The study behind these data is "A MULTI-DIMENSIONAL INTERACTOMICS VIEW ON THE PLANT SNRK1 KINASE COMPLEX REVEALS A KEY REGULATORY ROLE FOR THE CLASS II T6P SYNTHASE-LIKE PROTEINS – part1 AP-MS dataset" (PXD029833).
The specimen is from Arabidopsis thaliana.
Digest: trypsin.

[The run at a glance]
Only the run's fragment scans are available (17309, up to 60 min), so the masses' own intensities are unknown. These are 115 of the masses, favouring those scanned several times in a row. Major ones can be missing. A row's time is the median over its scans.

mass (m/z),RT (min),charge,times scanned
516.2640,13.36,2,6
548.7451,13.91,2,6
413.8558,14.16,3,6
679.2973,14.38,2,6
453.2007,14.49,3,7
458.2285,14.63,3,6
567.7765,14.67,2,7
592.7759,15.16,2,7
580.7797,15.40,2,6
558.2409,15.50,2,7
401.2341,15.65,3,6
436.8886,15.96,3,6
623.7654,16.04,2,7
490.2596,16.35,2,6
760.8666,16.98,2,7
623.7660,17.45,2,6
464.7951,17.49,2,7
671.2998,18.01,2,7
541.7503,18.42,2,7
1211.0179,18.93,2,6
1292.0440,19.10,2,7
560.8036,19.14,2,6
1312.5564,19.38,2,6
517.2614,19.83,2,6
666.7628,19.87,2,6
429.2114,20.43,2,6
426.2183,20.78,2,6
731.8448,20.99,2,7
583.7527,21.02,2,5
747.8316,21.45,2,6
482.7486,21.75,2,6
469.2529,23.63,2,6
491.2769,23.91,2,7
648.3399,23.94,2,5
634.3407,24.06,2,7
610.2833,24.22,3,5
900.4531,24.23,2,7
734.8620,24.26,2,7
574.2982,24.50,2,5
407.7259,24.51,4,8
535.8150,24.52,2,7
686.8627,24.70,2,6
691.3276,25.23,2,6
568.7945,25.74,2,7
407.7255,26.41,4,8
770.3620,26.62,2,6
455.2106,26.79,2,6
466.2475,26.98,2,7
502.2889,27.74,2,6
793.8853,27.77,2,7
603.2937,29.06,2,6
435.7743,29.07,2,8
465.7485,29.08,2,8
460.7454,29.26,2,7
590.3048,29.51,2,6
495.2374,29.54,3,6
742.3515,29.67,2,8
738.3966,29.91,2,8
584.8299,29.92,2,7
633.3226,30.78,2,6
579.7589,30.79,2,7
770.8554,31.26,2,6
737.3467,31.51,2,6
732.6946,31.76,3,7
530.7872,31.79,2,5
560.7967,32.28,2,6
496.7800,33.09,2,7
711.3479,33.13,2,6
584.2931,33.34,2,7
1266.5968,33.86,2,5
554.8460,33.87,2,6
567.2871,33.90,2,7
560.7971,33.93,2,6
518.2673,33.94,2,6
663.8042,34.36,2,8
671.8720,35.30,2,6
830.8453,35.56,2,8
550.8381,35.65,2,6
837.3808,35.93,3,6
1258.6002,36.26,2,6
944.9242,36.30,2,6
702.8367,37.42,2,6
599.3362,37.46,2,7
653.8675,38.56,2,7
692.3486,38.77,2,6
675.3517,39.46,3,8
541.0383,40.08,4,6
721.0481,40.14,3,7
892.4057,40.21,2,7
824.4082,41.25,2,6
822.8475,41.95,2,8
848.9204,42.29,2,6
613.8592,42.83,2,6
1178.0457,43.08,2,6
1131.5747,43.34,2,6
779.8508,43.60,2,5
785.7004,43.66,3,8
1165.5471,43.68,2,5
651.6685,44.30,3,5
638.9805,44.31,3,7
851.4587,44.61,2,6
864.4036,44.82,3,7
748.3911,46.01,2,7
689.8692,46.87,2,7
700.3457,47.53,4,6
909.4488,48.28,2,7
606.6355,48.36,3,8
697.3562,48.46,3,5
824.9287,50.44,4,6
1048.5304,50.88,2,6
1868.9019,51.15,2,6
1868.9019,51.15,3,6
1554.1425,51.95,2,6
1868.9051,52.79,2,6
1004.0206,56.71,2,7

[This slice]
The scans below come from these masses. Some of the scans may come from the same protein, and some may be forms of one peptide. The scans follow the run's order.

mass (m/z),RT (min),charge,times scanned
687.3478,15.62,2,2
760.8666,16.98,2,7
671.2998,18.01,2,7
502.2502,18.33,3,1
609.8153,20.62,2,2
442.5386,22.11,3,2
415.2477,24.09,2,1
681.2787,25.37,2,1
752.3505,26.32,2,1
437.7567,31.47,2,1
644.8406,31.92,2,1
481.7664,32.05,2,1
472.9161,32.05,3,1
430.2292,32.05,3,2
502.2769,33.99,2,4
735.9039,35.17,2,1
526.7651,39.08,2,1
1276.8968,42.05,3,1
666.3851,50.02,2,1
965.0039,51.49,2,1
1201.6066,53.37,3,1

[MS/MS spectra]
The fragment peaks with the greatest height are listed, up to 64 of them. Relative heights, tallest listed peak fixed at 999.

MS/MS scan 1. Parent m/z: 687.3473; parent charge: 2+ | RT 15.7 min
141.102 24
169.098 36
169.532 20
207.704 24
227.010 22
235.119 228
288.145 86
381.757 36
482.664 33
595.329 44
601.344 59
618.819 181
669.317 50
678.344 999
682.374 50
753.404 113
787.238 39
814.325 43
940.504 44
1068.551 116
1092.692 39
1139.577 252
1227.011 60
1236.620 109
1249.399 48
Match: HPAESVASPVSHR, 0.99
Peak assignments:
678.34	p-H2O++
1139.58	y11
235.12	b2
618.82	y12++
1068.55	y10
753.40	y7
1236.62	y12
288.15	b3-H2O
682.37	y6
595.33	y5
169.10	internal-PA
141.10	internal-PA-CO

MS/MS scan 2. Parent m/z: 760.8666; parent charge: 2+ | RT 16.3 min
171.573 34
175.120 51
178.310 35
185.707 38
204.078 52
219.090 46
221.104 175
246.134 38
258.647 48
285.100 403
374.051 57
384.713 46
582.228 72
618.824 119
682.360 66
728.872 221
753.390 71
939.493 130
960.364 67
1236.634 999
Compared with scan 1, this peptide measures about 147.04 Da heavier. Recurring here: scan 1's y6, y7, y12 and y12++.
Match: M(ox)HPAESVASPVSHR, 0.90
Peak assignments:
1236.63	y12
285.10	b2
221.10	b2-CH4SO
939.49	y9
618.82	y12++
582.23	b5
753.39	y7
682.36	y6
175.12	y1

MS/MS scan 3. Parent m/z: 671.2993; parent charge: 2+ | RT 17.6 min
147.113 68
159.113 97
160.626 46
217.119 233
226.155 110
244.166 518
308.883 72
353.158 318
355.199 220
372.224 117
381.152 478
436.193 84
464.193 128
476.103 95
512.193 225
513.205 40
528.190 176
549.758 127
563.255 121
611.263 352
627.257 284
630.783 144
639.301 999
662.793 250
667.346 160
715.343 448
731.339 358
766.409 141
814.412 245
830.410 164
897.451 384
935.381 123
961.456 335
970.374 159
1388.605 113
Match: DAGHMVPM(ox)DQPK, 0.60 / DAGHM(ox)VPMDQPK, 0.40
Same sequence; the site is what is uncertain.
Peak assignments (top candidate):
639.30	p-CH4SO++
244.17	y2
381.15	b4
897.45	y8-CH4SO
731.34	y6
611.26	b6
961.46	y8
353.16	a4
662.79	p-NH3++
512.19	b5
355.20	y3-NH3
830.41	y7
667.35	y6-CH4SO
970.37	b9
766.41	y7-CH4SO
549.76	y9++
372.22	y3
226.16	y2-H2O
147.11	y1

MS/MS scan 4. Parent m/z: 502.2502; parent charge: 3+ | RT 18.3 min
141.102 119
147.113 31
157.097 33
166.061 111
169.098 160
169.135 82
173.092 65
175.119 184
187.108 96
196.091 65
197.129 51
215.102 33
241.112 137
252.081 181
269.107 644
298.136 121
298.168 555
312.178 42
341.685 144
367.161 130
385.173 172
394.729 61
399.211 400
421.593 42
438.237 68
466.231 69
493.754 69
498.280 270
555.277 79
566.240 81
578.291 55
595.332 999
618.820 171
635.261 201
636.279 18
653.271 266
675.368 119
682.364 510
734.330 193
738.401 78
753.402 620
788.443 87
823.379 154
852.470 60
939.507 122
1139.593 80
Compared with scan 2, this peptide measures about 15.99 Da lighter. The peaks in common include that scan's y1, y6, y7, y9 and y12++. Moved by the same mass: scan 2's b2 to 269.11, b5 to 566.24.
Match: MHPAESVASPVSHR, 0.99
Peak assignments:
595.33	y5
269.11	b2
753.40	y7
298.17	y5++
682.36	y6
399.21	y3
498.28	y4
653.27	b6
635.26	b6-H2O
734.33	b7-H2O
175.12	y1
385.17	internal-PAES
618.82	y12++
169.10	internal-PA
823.38	b8
341.69	y6++
241.11	a2
939.51	y9
141.10	internal-PA-CO
187.11	internal-SV
169.14	internal-PV-CO
566.24	b5
1139.59	y11
555.28	internal-PAESVA
852.47	y8
197.13	internal-PV
312.18	y2

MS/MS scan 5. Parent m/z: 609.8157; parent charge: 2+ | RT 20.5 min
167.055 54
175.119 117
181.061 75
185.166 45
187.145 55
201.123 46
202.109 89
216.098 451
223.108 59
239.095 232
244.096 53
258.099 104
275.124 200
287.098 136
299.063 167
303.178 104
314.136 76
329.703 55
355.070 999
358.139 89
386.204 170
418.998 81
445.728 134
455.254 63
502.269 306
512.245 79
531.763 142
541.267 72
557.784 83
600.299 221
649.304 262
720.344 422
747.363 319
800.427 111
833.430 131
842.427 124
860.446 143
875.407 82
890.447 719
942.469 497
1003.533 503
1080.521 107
Match: SQLGLAHSYSR, 0.99
Peak assignments:
890.45	y8
1003.53	y9
216.10	b2
720.34	y6
502.27	y9++
649.30	y5
386.20	b4
445.73	y8++
833.43	y7
175.12	y1
557.78	y10-NH3++
512.25	y4

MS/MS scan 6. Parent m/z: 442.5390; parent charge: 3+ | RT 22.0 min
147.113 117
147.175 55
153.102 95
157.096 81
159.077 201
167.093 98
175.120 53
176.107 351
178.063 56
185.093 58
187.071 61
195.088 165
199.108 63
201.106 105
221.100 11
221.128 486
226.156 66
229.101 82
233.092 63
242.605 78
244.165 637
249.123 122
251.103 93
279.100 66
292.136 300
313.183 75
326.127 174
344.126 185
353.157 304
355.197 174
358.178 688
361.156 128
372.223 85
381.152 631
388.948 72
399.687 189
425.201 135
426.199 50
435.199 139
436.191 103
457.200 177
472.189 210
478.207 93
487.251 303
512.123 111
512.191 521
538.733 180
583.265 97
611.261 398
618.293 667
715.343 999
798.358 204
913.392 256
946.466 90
Match: DAGHMVPMDQPK, 0.99
Peak assignments:
715.34	y6
358.18	y6++
618.29	y5
244.17	y2
381.15	b4
512.19	b5
611.26	b6
353.16	a4
487.25	y4
472.19	internal-PMDQ
159.08	a2
344.13	internal-PMD
355.20	y3-NH3
326.13	internal-GHM
195.09	internal-GH
147.11	y1
201.11	internal-PM-CO
167.09	internal-GH-CO
583.27	a6
372.22	y3
229.10	internal-PM
226.16	y2-H2O
187.07	b2

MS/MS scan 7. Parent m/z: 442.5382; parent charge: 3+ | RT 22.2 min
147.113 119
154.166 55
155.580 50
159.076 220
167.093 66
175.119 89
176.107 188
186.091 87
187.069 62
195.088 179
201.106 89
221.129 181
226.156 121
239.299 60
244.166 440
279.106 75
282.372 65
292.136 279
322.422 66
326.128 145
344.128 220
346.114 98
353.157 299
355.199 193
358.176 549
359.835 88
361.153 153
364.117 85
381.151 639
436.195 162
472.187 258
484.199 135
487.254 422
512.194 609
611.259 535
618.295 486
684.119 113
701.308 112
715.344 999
The same precursor as scan 6 and at about the same time. Recurring here: scan 6's b5, b6, y1, y2, y4, y5, y6 and y6++.
Match: DAGHMVPMDQPK, 0.99
Peak assignments:
715.34	y6
381.15	b4
512.19	b5
358.18	y6++
611.26	b6
618.30	y5
244.17	y2
487.25	y4
353.16	a4
472.19	internal-PMDQ
159.08	a2
344.13	internal-PMD
355.20	y3-NH3
195.09	internal-GH
326.13	internal-GHM
484.20	a5
226.16	y2-H2O
147.11	y1
167.09	internal-GH-CO
187.07	b2

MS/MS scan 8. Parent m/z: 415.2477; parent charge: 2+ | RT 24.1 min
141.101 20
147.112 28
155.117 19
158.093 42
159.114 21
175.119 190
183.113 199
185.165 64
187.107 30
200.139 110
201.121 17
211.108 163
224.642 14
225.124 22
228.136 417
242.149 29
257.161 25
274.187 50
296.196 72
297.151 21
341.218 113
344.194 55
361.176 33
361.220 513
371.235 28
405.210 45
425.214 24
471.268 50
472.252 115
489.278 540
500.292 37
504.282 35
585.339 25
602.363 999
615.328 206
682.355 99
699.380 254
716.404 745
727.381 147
Match: LNLQSVR, 0.99
Peak assignments:
602.36	y5
716.40	y6
489.28	y4
361.22	y3
228.14	b2
699.38	y6-NH3
175.12	y1
211.11	b2-NH3
472.25	y4-NH3
341.22	b3
200.14	a2
344.19	y3-NH3
471.27	y4-H2O
274.19	y2
158.09	y1-NH3
187.11	internal-SV
242.15	internal-LQ
585.34	y5-NH3
257.16	y2-NH3
159.11	internal-SV-CO

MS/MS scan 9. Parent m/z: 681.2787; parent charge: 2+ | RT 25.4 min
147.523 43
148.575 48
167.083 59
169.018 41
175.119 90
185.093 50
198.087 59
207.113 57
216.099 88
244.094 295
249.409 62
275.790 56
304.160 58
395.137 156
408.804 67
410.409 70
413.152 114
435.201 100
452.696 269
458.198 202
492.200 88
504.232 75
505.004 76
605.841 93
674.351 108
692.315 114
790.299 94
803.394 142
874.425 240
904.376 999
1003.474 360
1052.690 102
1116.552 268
Match: (pyro)-QMTNPDQEMER, 0.99
Peak assignments:
904.38	y7
452.70	y7++
692.32	y5
435.20	y3
790.30	y6-NH3
175.12	y1
304.16	y2
Likely also present: DQIEAEDAEIAR/2 at m/z 680.32, with b2 244.09, y6 674.35, y7 803.39, y8 874.43, y9 1003.47, y10 1116.55

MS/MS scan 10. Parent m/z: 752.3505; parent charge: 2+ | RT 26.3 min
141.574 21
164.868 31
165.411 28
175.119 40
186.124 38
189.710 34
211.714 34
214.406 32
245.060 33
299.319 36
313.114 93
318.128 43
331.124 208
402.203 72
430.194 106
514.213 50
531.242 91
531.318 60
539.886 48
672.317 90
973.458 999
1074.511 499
Match: DTNVTPDDDVSGIR, 0.90
Peak assignments:
973.46	y9
1074.51	y10
331.12	b3
430.19	b4
313.11	b3-H2O
531.24	b5
531.32	y5
514.21	b5-NH3
175.12	y1

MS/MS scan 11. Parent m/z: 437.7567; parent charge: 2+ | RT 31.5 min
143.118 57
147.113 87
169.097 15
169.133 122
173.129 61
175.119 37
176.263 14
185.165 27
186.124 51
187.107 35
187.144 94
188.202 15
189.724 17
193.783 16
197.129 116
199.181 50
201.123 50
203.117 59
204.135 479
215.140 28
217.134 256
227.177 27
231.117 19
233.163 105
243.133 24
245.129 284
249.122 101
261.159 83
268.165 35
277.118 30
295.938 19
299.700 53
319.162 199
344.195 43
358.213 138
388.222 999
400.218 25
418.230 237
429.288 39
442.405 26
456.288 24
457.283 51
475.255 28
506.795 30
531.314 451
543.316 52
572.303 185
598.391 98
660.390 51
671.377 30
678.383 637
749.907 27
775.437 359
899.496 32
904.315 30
Match: VPFIVDGK, 0.99
Peak assignments:
388.22	y7++
678.38	y6
204.14	y2
531.31	y5
775.44	y7
245.13	internal-PF
217.13	internal-PF-CO
418.23	y4
319.16	y3
358.21	internal-PFI
169.13	a2
197.13	b2
233.16	internal-FI-CO
147.11	y1
261.16	internal-FI
186.12	y2-H2O
457.28	b4
344.20	b3
429.29	a4
187.11	y2-NH3
671.38	b6
475.26	internal-FIVD
400.22	y4-H2O

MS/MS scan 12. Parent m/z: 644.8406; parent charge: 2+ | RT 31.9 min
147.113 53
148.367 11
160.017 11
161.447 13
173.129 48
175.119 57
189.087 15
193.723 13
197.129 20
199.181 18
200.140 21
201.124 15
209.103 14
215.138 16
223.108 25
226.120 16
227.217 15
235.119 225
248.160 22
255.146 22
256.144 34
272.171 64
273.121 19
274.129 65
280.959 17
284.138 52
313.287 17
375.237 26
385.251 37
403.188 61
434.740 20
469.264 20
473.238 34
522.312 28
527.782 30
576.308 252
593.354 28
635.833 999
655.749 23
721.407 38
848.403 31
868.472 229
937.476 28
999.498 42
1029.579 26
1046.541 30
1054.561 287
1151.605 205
Match: HPWFQAHLPR, 0.99
Peak assignments:
635.83	p-H2O++
1054.56	y8
576.31	y9++
868.47	y7
235.12	b2
1151.61	y9
272.17	y2
403.19	b3-H2O
175.12	y1
284.14	internal-PW
999.50	b8-H2O
721.41	y6
385.25	y3
256.14	internal-PW-CO
527.78	y8++
593.35	y5
522.31	y4
255.15	y2-NH3
434.74	y7++
209.10	internal-AH

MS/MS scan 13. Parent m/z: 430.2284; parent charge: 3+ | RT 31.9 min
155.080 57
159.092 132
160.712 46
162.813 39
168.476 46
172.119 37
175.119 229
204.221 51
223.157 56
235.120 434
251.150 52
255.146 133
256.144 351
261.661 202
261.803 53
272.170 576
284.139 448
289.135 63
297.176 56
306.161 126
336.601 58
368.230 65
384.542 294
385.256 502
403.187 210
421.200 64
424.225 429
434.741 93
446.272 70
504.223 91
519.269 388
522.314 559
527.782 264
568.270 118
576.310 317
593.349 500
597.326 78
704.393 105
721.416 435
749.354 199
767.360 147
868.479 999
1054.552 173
The same neutral mass as scan 12, at another charge and at about the same time. Shared peaks include that scan's y4, y5, y6, y7, y7++, y8, y8++ and y9++.
Match: HPWFQAHLPR, 0.99
Peak assignments:
868.48	y7
272.17	y2
522.31	y4
385.26	y3
593.35	y5
284.14	internal-PW
721.42	y6
235.12	b2
424.23	p-H2O+++
519.27	y8-NH3++
256.14	internal-PW-CO
576.31	y9++
384.54	y9+++
527.78	y8++
175.12	y1
403.19	b3-H2O
261.66	y4++
749.35	b6-H2O
1054.55	y8
767.36	b6
255.15	y2-NH3
159.09	immonium W
568.27	b4
704.39	y6-NH3
434.74	y7++
368.23	y3-NH3
421.20	b3
223.16	internal-HL-CO
297.18	y5++
251.15	internal-HL

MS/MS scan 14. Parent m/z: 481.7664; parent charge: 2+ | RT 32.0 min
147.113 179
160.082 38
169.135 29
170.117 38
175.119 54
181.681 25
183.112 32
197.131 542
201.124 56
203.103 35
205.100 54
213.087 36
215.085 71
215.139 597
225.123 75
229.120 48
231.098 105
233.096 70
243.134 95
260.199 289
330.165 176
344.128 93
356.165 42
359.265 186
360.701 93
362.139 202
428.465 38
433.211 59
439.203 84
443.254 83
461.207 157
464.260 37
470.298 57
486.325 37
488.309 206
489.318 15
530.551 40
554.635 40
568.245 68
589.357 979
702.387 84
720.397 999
Match: EIMTEVLK, 0.99
Peak assignments:
720.40	y6
589.36	y5
215.14	a2
260.20	y2
488.31	y4
362.14	internal-MTE
359.27	y3
147.11	y1
330.17	internal-TEV
461.21	internal-MTEV
231.10	internal-TE
243.13	b2
344.13	internal-MTE-H2O
360.70	y6++
702.39	y6-H2O
443.25	internal-TEVL
225.12	b2-H2O
215.09	internal-MT-H2O
233.10	internal-MT
470.30	y4-H2O
201.12	internal-EV-CO
205.10	internal-MT-CO
229.12	internal-EV
356.17	b3-H2O
213.09	internal-TE-H2O
203.10	internal-TE-CO

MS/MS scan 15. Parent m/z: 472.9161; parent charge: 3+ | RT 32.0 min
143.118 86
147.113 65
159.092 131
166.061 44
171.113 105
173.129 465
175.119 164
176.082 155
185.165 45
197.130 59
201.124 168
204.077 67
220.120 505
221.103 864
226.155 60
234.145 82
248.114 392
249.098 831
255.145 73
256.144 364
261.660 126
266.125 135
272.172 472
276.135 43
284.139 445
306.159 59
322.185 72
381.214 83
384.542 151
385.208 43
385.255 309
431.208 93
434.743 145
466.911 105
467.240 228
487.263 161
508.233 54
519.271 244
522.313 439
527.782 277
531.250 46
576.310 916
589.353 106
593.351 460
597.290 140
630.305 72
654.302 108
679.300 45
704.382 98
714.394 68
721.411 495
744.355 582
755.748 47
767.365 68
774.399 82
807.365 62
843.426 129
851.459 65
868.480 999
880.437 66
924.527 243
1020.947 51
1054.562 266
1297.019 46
Relative to scan 12, this peptide measures about 128.06 Da heavier. The peaks in common include that scan's y4, y5, y6, y7, y7++, y8, y8++ and y9++.
Match: QHPWFQAHLPR, 0.99
Peak assignments:
868.48	y7
576.31	y9++
249.10	b2-NH3
721.41	y6
272.17	y2
593.35	y5
284.14	internal-PW
522.31	y4
248.11	b2-H2O
256.14	internal-PW-CO
385.26	y3
527.78	y8++
1054.56	y8
519.27	y8-NH3++
467.24	p-NH3+++
175.12	y1
384.54	y9+++
434.74	y7++
266.13	b2
159.09	immonium W
261.66	y4++
466.91	p-H2O+++
704.38	y6-NH3
431.21	internal-PWF
255.15	y2-NH3
630.31	internal-PWFQA
322.19	internal-AHL
767.37	internal-PWFQAH
851.46	y7-NH3
807.37	b6-NH3
508.23	b8-NH3++
531.25	b4-H2O
679.30	b5-NH3
276.14	internal-FQ

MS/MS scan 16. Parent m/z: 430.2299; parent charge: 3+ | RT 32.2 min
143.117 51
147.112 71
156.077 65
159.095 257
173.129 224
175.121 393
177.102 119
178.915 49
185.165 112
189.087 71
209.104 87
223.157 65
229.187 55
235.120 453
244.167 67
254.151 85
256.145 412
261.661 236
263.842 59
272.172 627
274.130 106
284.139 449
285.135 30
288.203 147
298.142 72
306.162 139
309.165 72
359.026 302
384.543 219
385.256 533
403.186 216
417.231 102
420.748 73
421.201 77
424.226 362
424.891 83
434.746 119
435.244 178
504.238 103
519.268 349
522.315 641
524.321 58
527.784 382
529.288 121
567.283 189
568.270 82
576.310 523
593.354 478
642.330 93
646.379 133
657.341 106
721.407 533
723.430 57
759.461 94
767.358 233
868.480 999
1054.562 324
Same neutral mass as scan 12, in a different charge state and at about the same time. The peaks in common include that scan's y4, y5, y6, y7, y7++, y8, y8++ and y9++.
Match: HPWFQAHLPR, 0.99
Peak assignments:
868.48	y7
522.32	y4
272.17	y2
385.26	y3
721.41	y6
576.31	y9++
593.35	y5
235.12	b2
284.14	internal-PW
256.15	internal-PW-CO
175.12	y1
527.78	y8++
424.23	p-H2O+++
519.27	y8-NH3++
1054.56	y8
261.66	y4++
767.36	b6
384.54	y9+++
403.19	b3-H2O
434.75	y7++
209.10	internal-AH
568.27	b4
421.20	b3

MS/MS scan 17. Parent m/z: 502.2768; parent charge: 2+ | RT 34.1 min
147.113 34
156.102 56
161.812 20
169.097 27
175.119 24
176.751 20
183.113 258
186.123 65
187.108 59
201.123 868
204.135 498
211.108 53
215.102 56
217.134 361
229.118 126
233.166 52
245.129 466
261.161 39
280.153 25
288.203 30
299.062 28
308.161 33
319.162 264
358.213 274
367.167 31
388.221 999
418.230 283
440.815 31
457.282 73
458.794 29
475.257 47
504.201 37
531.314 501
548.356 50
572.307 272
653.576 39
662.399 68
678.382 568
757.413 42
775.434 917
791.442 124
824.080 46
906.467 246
Compared with scan 11, the neutral mass is about 129.04 Da heavier. Shared peaks include that scan's y1, y2, y3, y4, y5, y6, y7 and y7++.
Match: EVPFIVDGK, 0.99
Peak assignments:
388.22	y7++
775.43	y7
201.12	a2
678.38	y6
531.31	y5
204.14	y2
245.13	internal-PF
217.13	internal-PF-CO
418.23	y4
358.21	internal-PFI
572.31	internal-PFIVD
319.16	y3
229.12	b2
457.28	internal-VPFI
186.12	y2-H2O
187.11	y2-NH3
215.10	internal-VD
211.11	b2-H2O
233.17	internal-FI-CO
475.26	internal-FIVD
261.16	internal-FI
147.11	y1
308.16	b3-H2O

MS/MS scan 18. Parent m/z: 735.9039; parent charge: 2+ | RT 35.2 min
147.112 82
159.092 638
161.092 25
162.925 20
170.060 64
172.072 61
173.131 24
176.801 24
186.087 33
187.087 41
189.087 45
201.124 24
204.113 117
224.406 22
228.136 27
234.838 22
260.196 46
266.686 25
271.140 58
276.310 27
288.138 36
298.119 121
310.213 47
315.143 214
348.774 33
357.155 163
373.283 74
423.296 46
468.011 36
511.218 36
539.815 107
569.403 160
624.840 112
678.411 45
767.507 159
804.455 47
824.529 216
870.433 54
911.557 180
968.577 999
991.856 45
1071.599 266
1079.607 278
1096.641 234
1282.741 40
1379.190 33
Match: STWQGSGPTPVLIK, 0.99
Peak assignments:
968.58	y10
159.09	immonium W
1079.61	y11-NH3
1096.64	y11
824.53	y8
315.14	internal-WQ
911.56	y9
357.16	b3-H2O
569.40	y5
767.51	y7
539.82	y11-H2O++
147.11	y1
373.28	y3
310.21	internal-PVL
260.20	y2
423.30	internal-PVLI
189.09	b2
1282.74	y12
288.14	internal-TW
186.09	internal-QG
161.09	a2

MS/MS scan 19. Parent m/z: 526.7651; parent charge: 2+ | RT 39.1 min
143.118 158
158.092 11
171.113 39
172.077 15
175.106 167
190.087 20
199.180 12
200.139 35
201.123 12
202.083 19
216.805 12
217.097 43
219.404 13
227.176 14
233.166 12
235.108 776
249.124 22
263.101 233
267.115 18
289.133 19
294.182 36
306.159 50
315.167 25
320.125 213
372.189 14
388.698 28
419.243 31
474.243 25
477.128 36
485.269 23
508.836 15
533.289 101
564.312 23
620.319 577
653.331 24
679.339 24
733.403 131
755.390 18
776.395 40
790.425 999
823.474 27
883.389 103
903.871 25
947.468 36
Match: DFGLSNIMR, 0.99
Peak assignments:
790.43	y7
235.11	a2
620.32	y5
263.10	b2
320.13	b3
143.12	internal-GL-CO
733.40	y6
533.29	y4
306.16	y2
171.11	internal-GL
419.24	y3
315.17	internal-LSN
202.08	internal-SN
289.13	y2-NH3
372.19	internal-GLSN
201.12	internal-LS
158.09	y1-NH3

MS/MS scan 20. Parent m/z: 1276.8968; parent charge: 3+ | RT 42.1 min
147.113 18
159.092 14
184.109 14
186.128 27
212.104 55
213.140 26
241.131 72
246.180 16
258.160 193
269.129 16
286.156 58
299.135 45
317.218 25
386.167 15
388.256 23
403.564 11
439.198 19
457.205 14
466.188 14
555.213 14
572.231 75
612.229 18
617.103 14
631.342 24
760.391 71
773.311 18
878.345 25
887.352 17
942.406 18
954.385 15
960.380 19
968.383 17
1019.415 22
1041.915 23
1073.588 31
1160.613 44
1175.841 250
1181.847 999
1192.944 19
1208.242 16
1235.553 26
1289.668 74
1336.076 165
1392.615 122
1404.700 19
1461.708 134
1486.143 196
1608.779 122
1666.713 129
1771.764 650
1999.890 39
Match: WVPNSSADGMLSNSMHDNNYFGDESSIIENEAAVK, 0.99
Peak assignments:
1181.85	y33+++
258.16	a2
1336.08	y24++
1461.71	y14
1666.71	y31++
1392.62	y25++
1608.78	y15
572.23	internal-PNSSAD
1289.67	y12
760.39	y7
286.16	b2
299.14	internal-PNS
1160.61	y11
1999.89	y18
1073.59	y10
1235.55	y22++
317.22	y3
631.34	y6
388.26	y4
1404.70	y13
147.11	y1
246.18	y2
386.17	internal-PNSS
457.21	internal-PNSSA
159.09	immonium W

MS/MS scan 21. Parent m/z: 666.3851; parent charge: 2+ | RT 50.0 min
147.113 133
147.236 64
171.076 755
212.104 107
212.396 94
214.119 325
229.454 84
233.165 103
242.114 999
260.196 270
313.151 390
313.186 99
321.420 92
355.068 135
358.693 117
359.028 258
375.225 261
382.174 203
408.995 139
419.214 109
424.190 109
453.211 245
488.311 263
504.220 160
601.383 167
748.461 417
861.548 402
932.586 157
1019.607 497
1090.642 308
Match: (ac)-AGAASALFLLDIK, 0.99
Peak assignments:
242.11	b3
171.08	b2
1019.61	y9
748.46	y6
861.55	y7
313.15	b4
214.12	a3
1090.64	y10
260.20	y2
488.31	y4
375.23	y3
453.21	b6-H2O
382.17	b5-H2O
601.38	y5
932.59	y8
147.11	y1

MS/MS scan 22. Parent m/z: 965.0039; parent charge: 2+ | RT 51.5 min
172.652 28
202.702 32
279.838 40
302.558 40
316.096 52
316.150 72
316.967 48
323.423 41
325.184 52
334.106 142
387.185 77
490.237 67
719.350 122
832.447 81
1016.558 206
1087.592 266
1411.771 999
Match: MSDIAPNLAALIGEMVGAR, 0.90
Peak assignments:
1411.77	y14
1087.59	y11
1016.56	y10
334.11	b3
719.35	y7
387.19	internal-SDIA
316.15	internal-SDI
316.10	b3-H2O
325.18	internal-PNL

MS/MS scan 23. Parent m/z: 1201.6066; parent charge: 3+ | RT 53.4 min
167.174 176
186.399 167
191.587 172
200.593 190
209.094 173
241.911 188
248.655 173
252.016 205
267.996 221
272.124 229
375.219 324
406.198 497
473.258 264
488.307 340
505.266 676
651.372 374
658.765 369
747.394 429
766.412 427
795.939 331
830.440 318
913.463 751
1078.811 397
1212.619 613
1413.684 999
Match: LYEVIETPTDIYLVM(ox)EYVNSGELFDYIVEK selected as M+2, 0.90
Peak assignments:
1413.68	y12
913.46	y7
505.27	b4
1212.62	y10
406.20	b3
747.39	b6
651.37	y5
488.31	y4
375.22	y3
830.44	b7-H2O

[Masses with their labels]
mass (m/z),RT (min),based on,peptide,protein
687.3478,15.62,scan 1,HPAESVASPVSHR,KIN10
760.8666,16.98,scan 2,M(ox)HPAESVASPVSHR,KIN10
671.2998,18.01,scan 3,DAGHMVPM(ox)DQPK (site uncertain),SCPL49 (or a close relative)
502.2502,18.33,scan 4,MHPAESVASPVSHR,KIN10
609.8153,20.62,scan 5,SQLGLAHSYSR,Nucleolar protein 56 (A0A178WNA8)
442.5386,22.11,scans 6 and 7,DAGHMVPMDQPK,SCPL49 (or a close relative)
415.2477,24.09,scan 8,LNLQSVR,SCPL49
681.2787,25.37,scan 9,(pyro)-QMTNPDQEMER,EIF(ISO)4G2
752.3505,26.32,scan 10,DTNVTPDDDVSGIR,VCR
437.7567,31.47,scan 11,VPFIVDGK,SCPL49
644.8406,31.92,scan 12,HPWFQAHLPR,KIN10
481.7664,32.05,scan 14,EIMTEVLK,KIN10
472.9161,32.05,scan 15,QHPWFQAHLPR,KIN10
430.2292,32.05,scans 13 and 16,HPWFQAHLPR,KIN10
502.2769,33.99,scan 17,EVPFIVDGK,SCPL49
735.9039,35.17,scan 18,STWQGSGPTPVLIK,EIF(ISO)4G2
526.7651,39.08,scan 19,DFGLSNIMR,KIN10
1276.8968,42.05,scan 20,WVPNSSADGMLSNSMHDNNYFGDESSIIENEAAVK,KIN10
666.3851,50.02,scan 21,(ac)-AGAASALFLLDIK,AP1M2 (or a close relative)
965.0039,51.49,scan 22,MSDIAPNLAALIGEMVGAR,Nucleolar protein 56 (A0A178WNA8)
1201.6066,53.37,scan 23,LYEVIETPTDIYLVM(ox)EYVNSGELFDYIVEK selected as M+2,KIN10

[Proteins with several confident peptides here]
- Scans 1, 2, 4, 12, 13, 14, 15, 16, 19, 20 and 23: 8 peptides of SNF1-related protein kinase catalytic subunit alpha KIN10 (KIN10, Q38997). These scans cover residues 82-111, 160-168, 267-277, 356-369, 403-410 and 431-465 of its 512 residues.
- Scans 3, 6, 7, 8, 11 and 17: 4 peptides of Serine carboxypeptidase-like 49 (SCPL49, P32826). These scans cover residues 360-366, 445-453 and 471-482 of its 516 residues. 1 of the peptides could also come from a close relative.
- Scans 5 and 22: 2 peptides of Nucleolar protein 56 (At1g56110, A0A178WNA8). These scans cover residues 147-157 and 292-310 of its 522 residues.
- Scans 9 and 18: 2 peptides of Eukaryotic translation initiation factor isoform 4G-2 (EIF(ISO)4G2, O82233). These scans cover residues 143-156 and 279-289 of its 747 residues.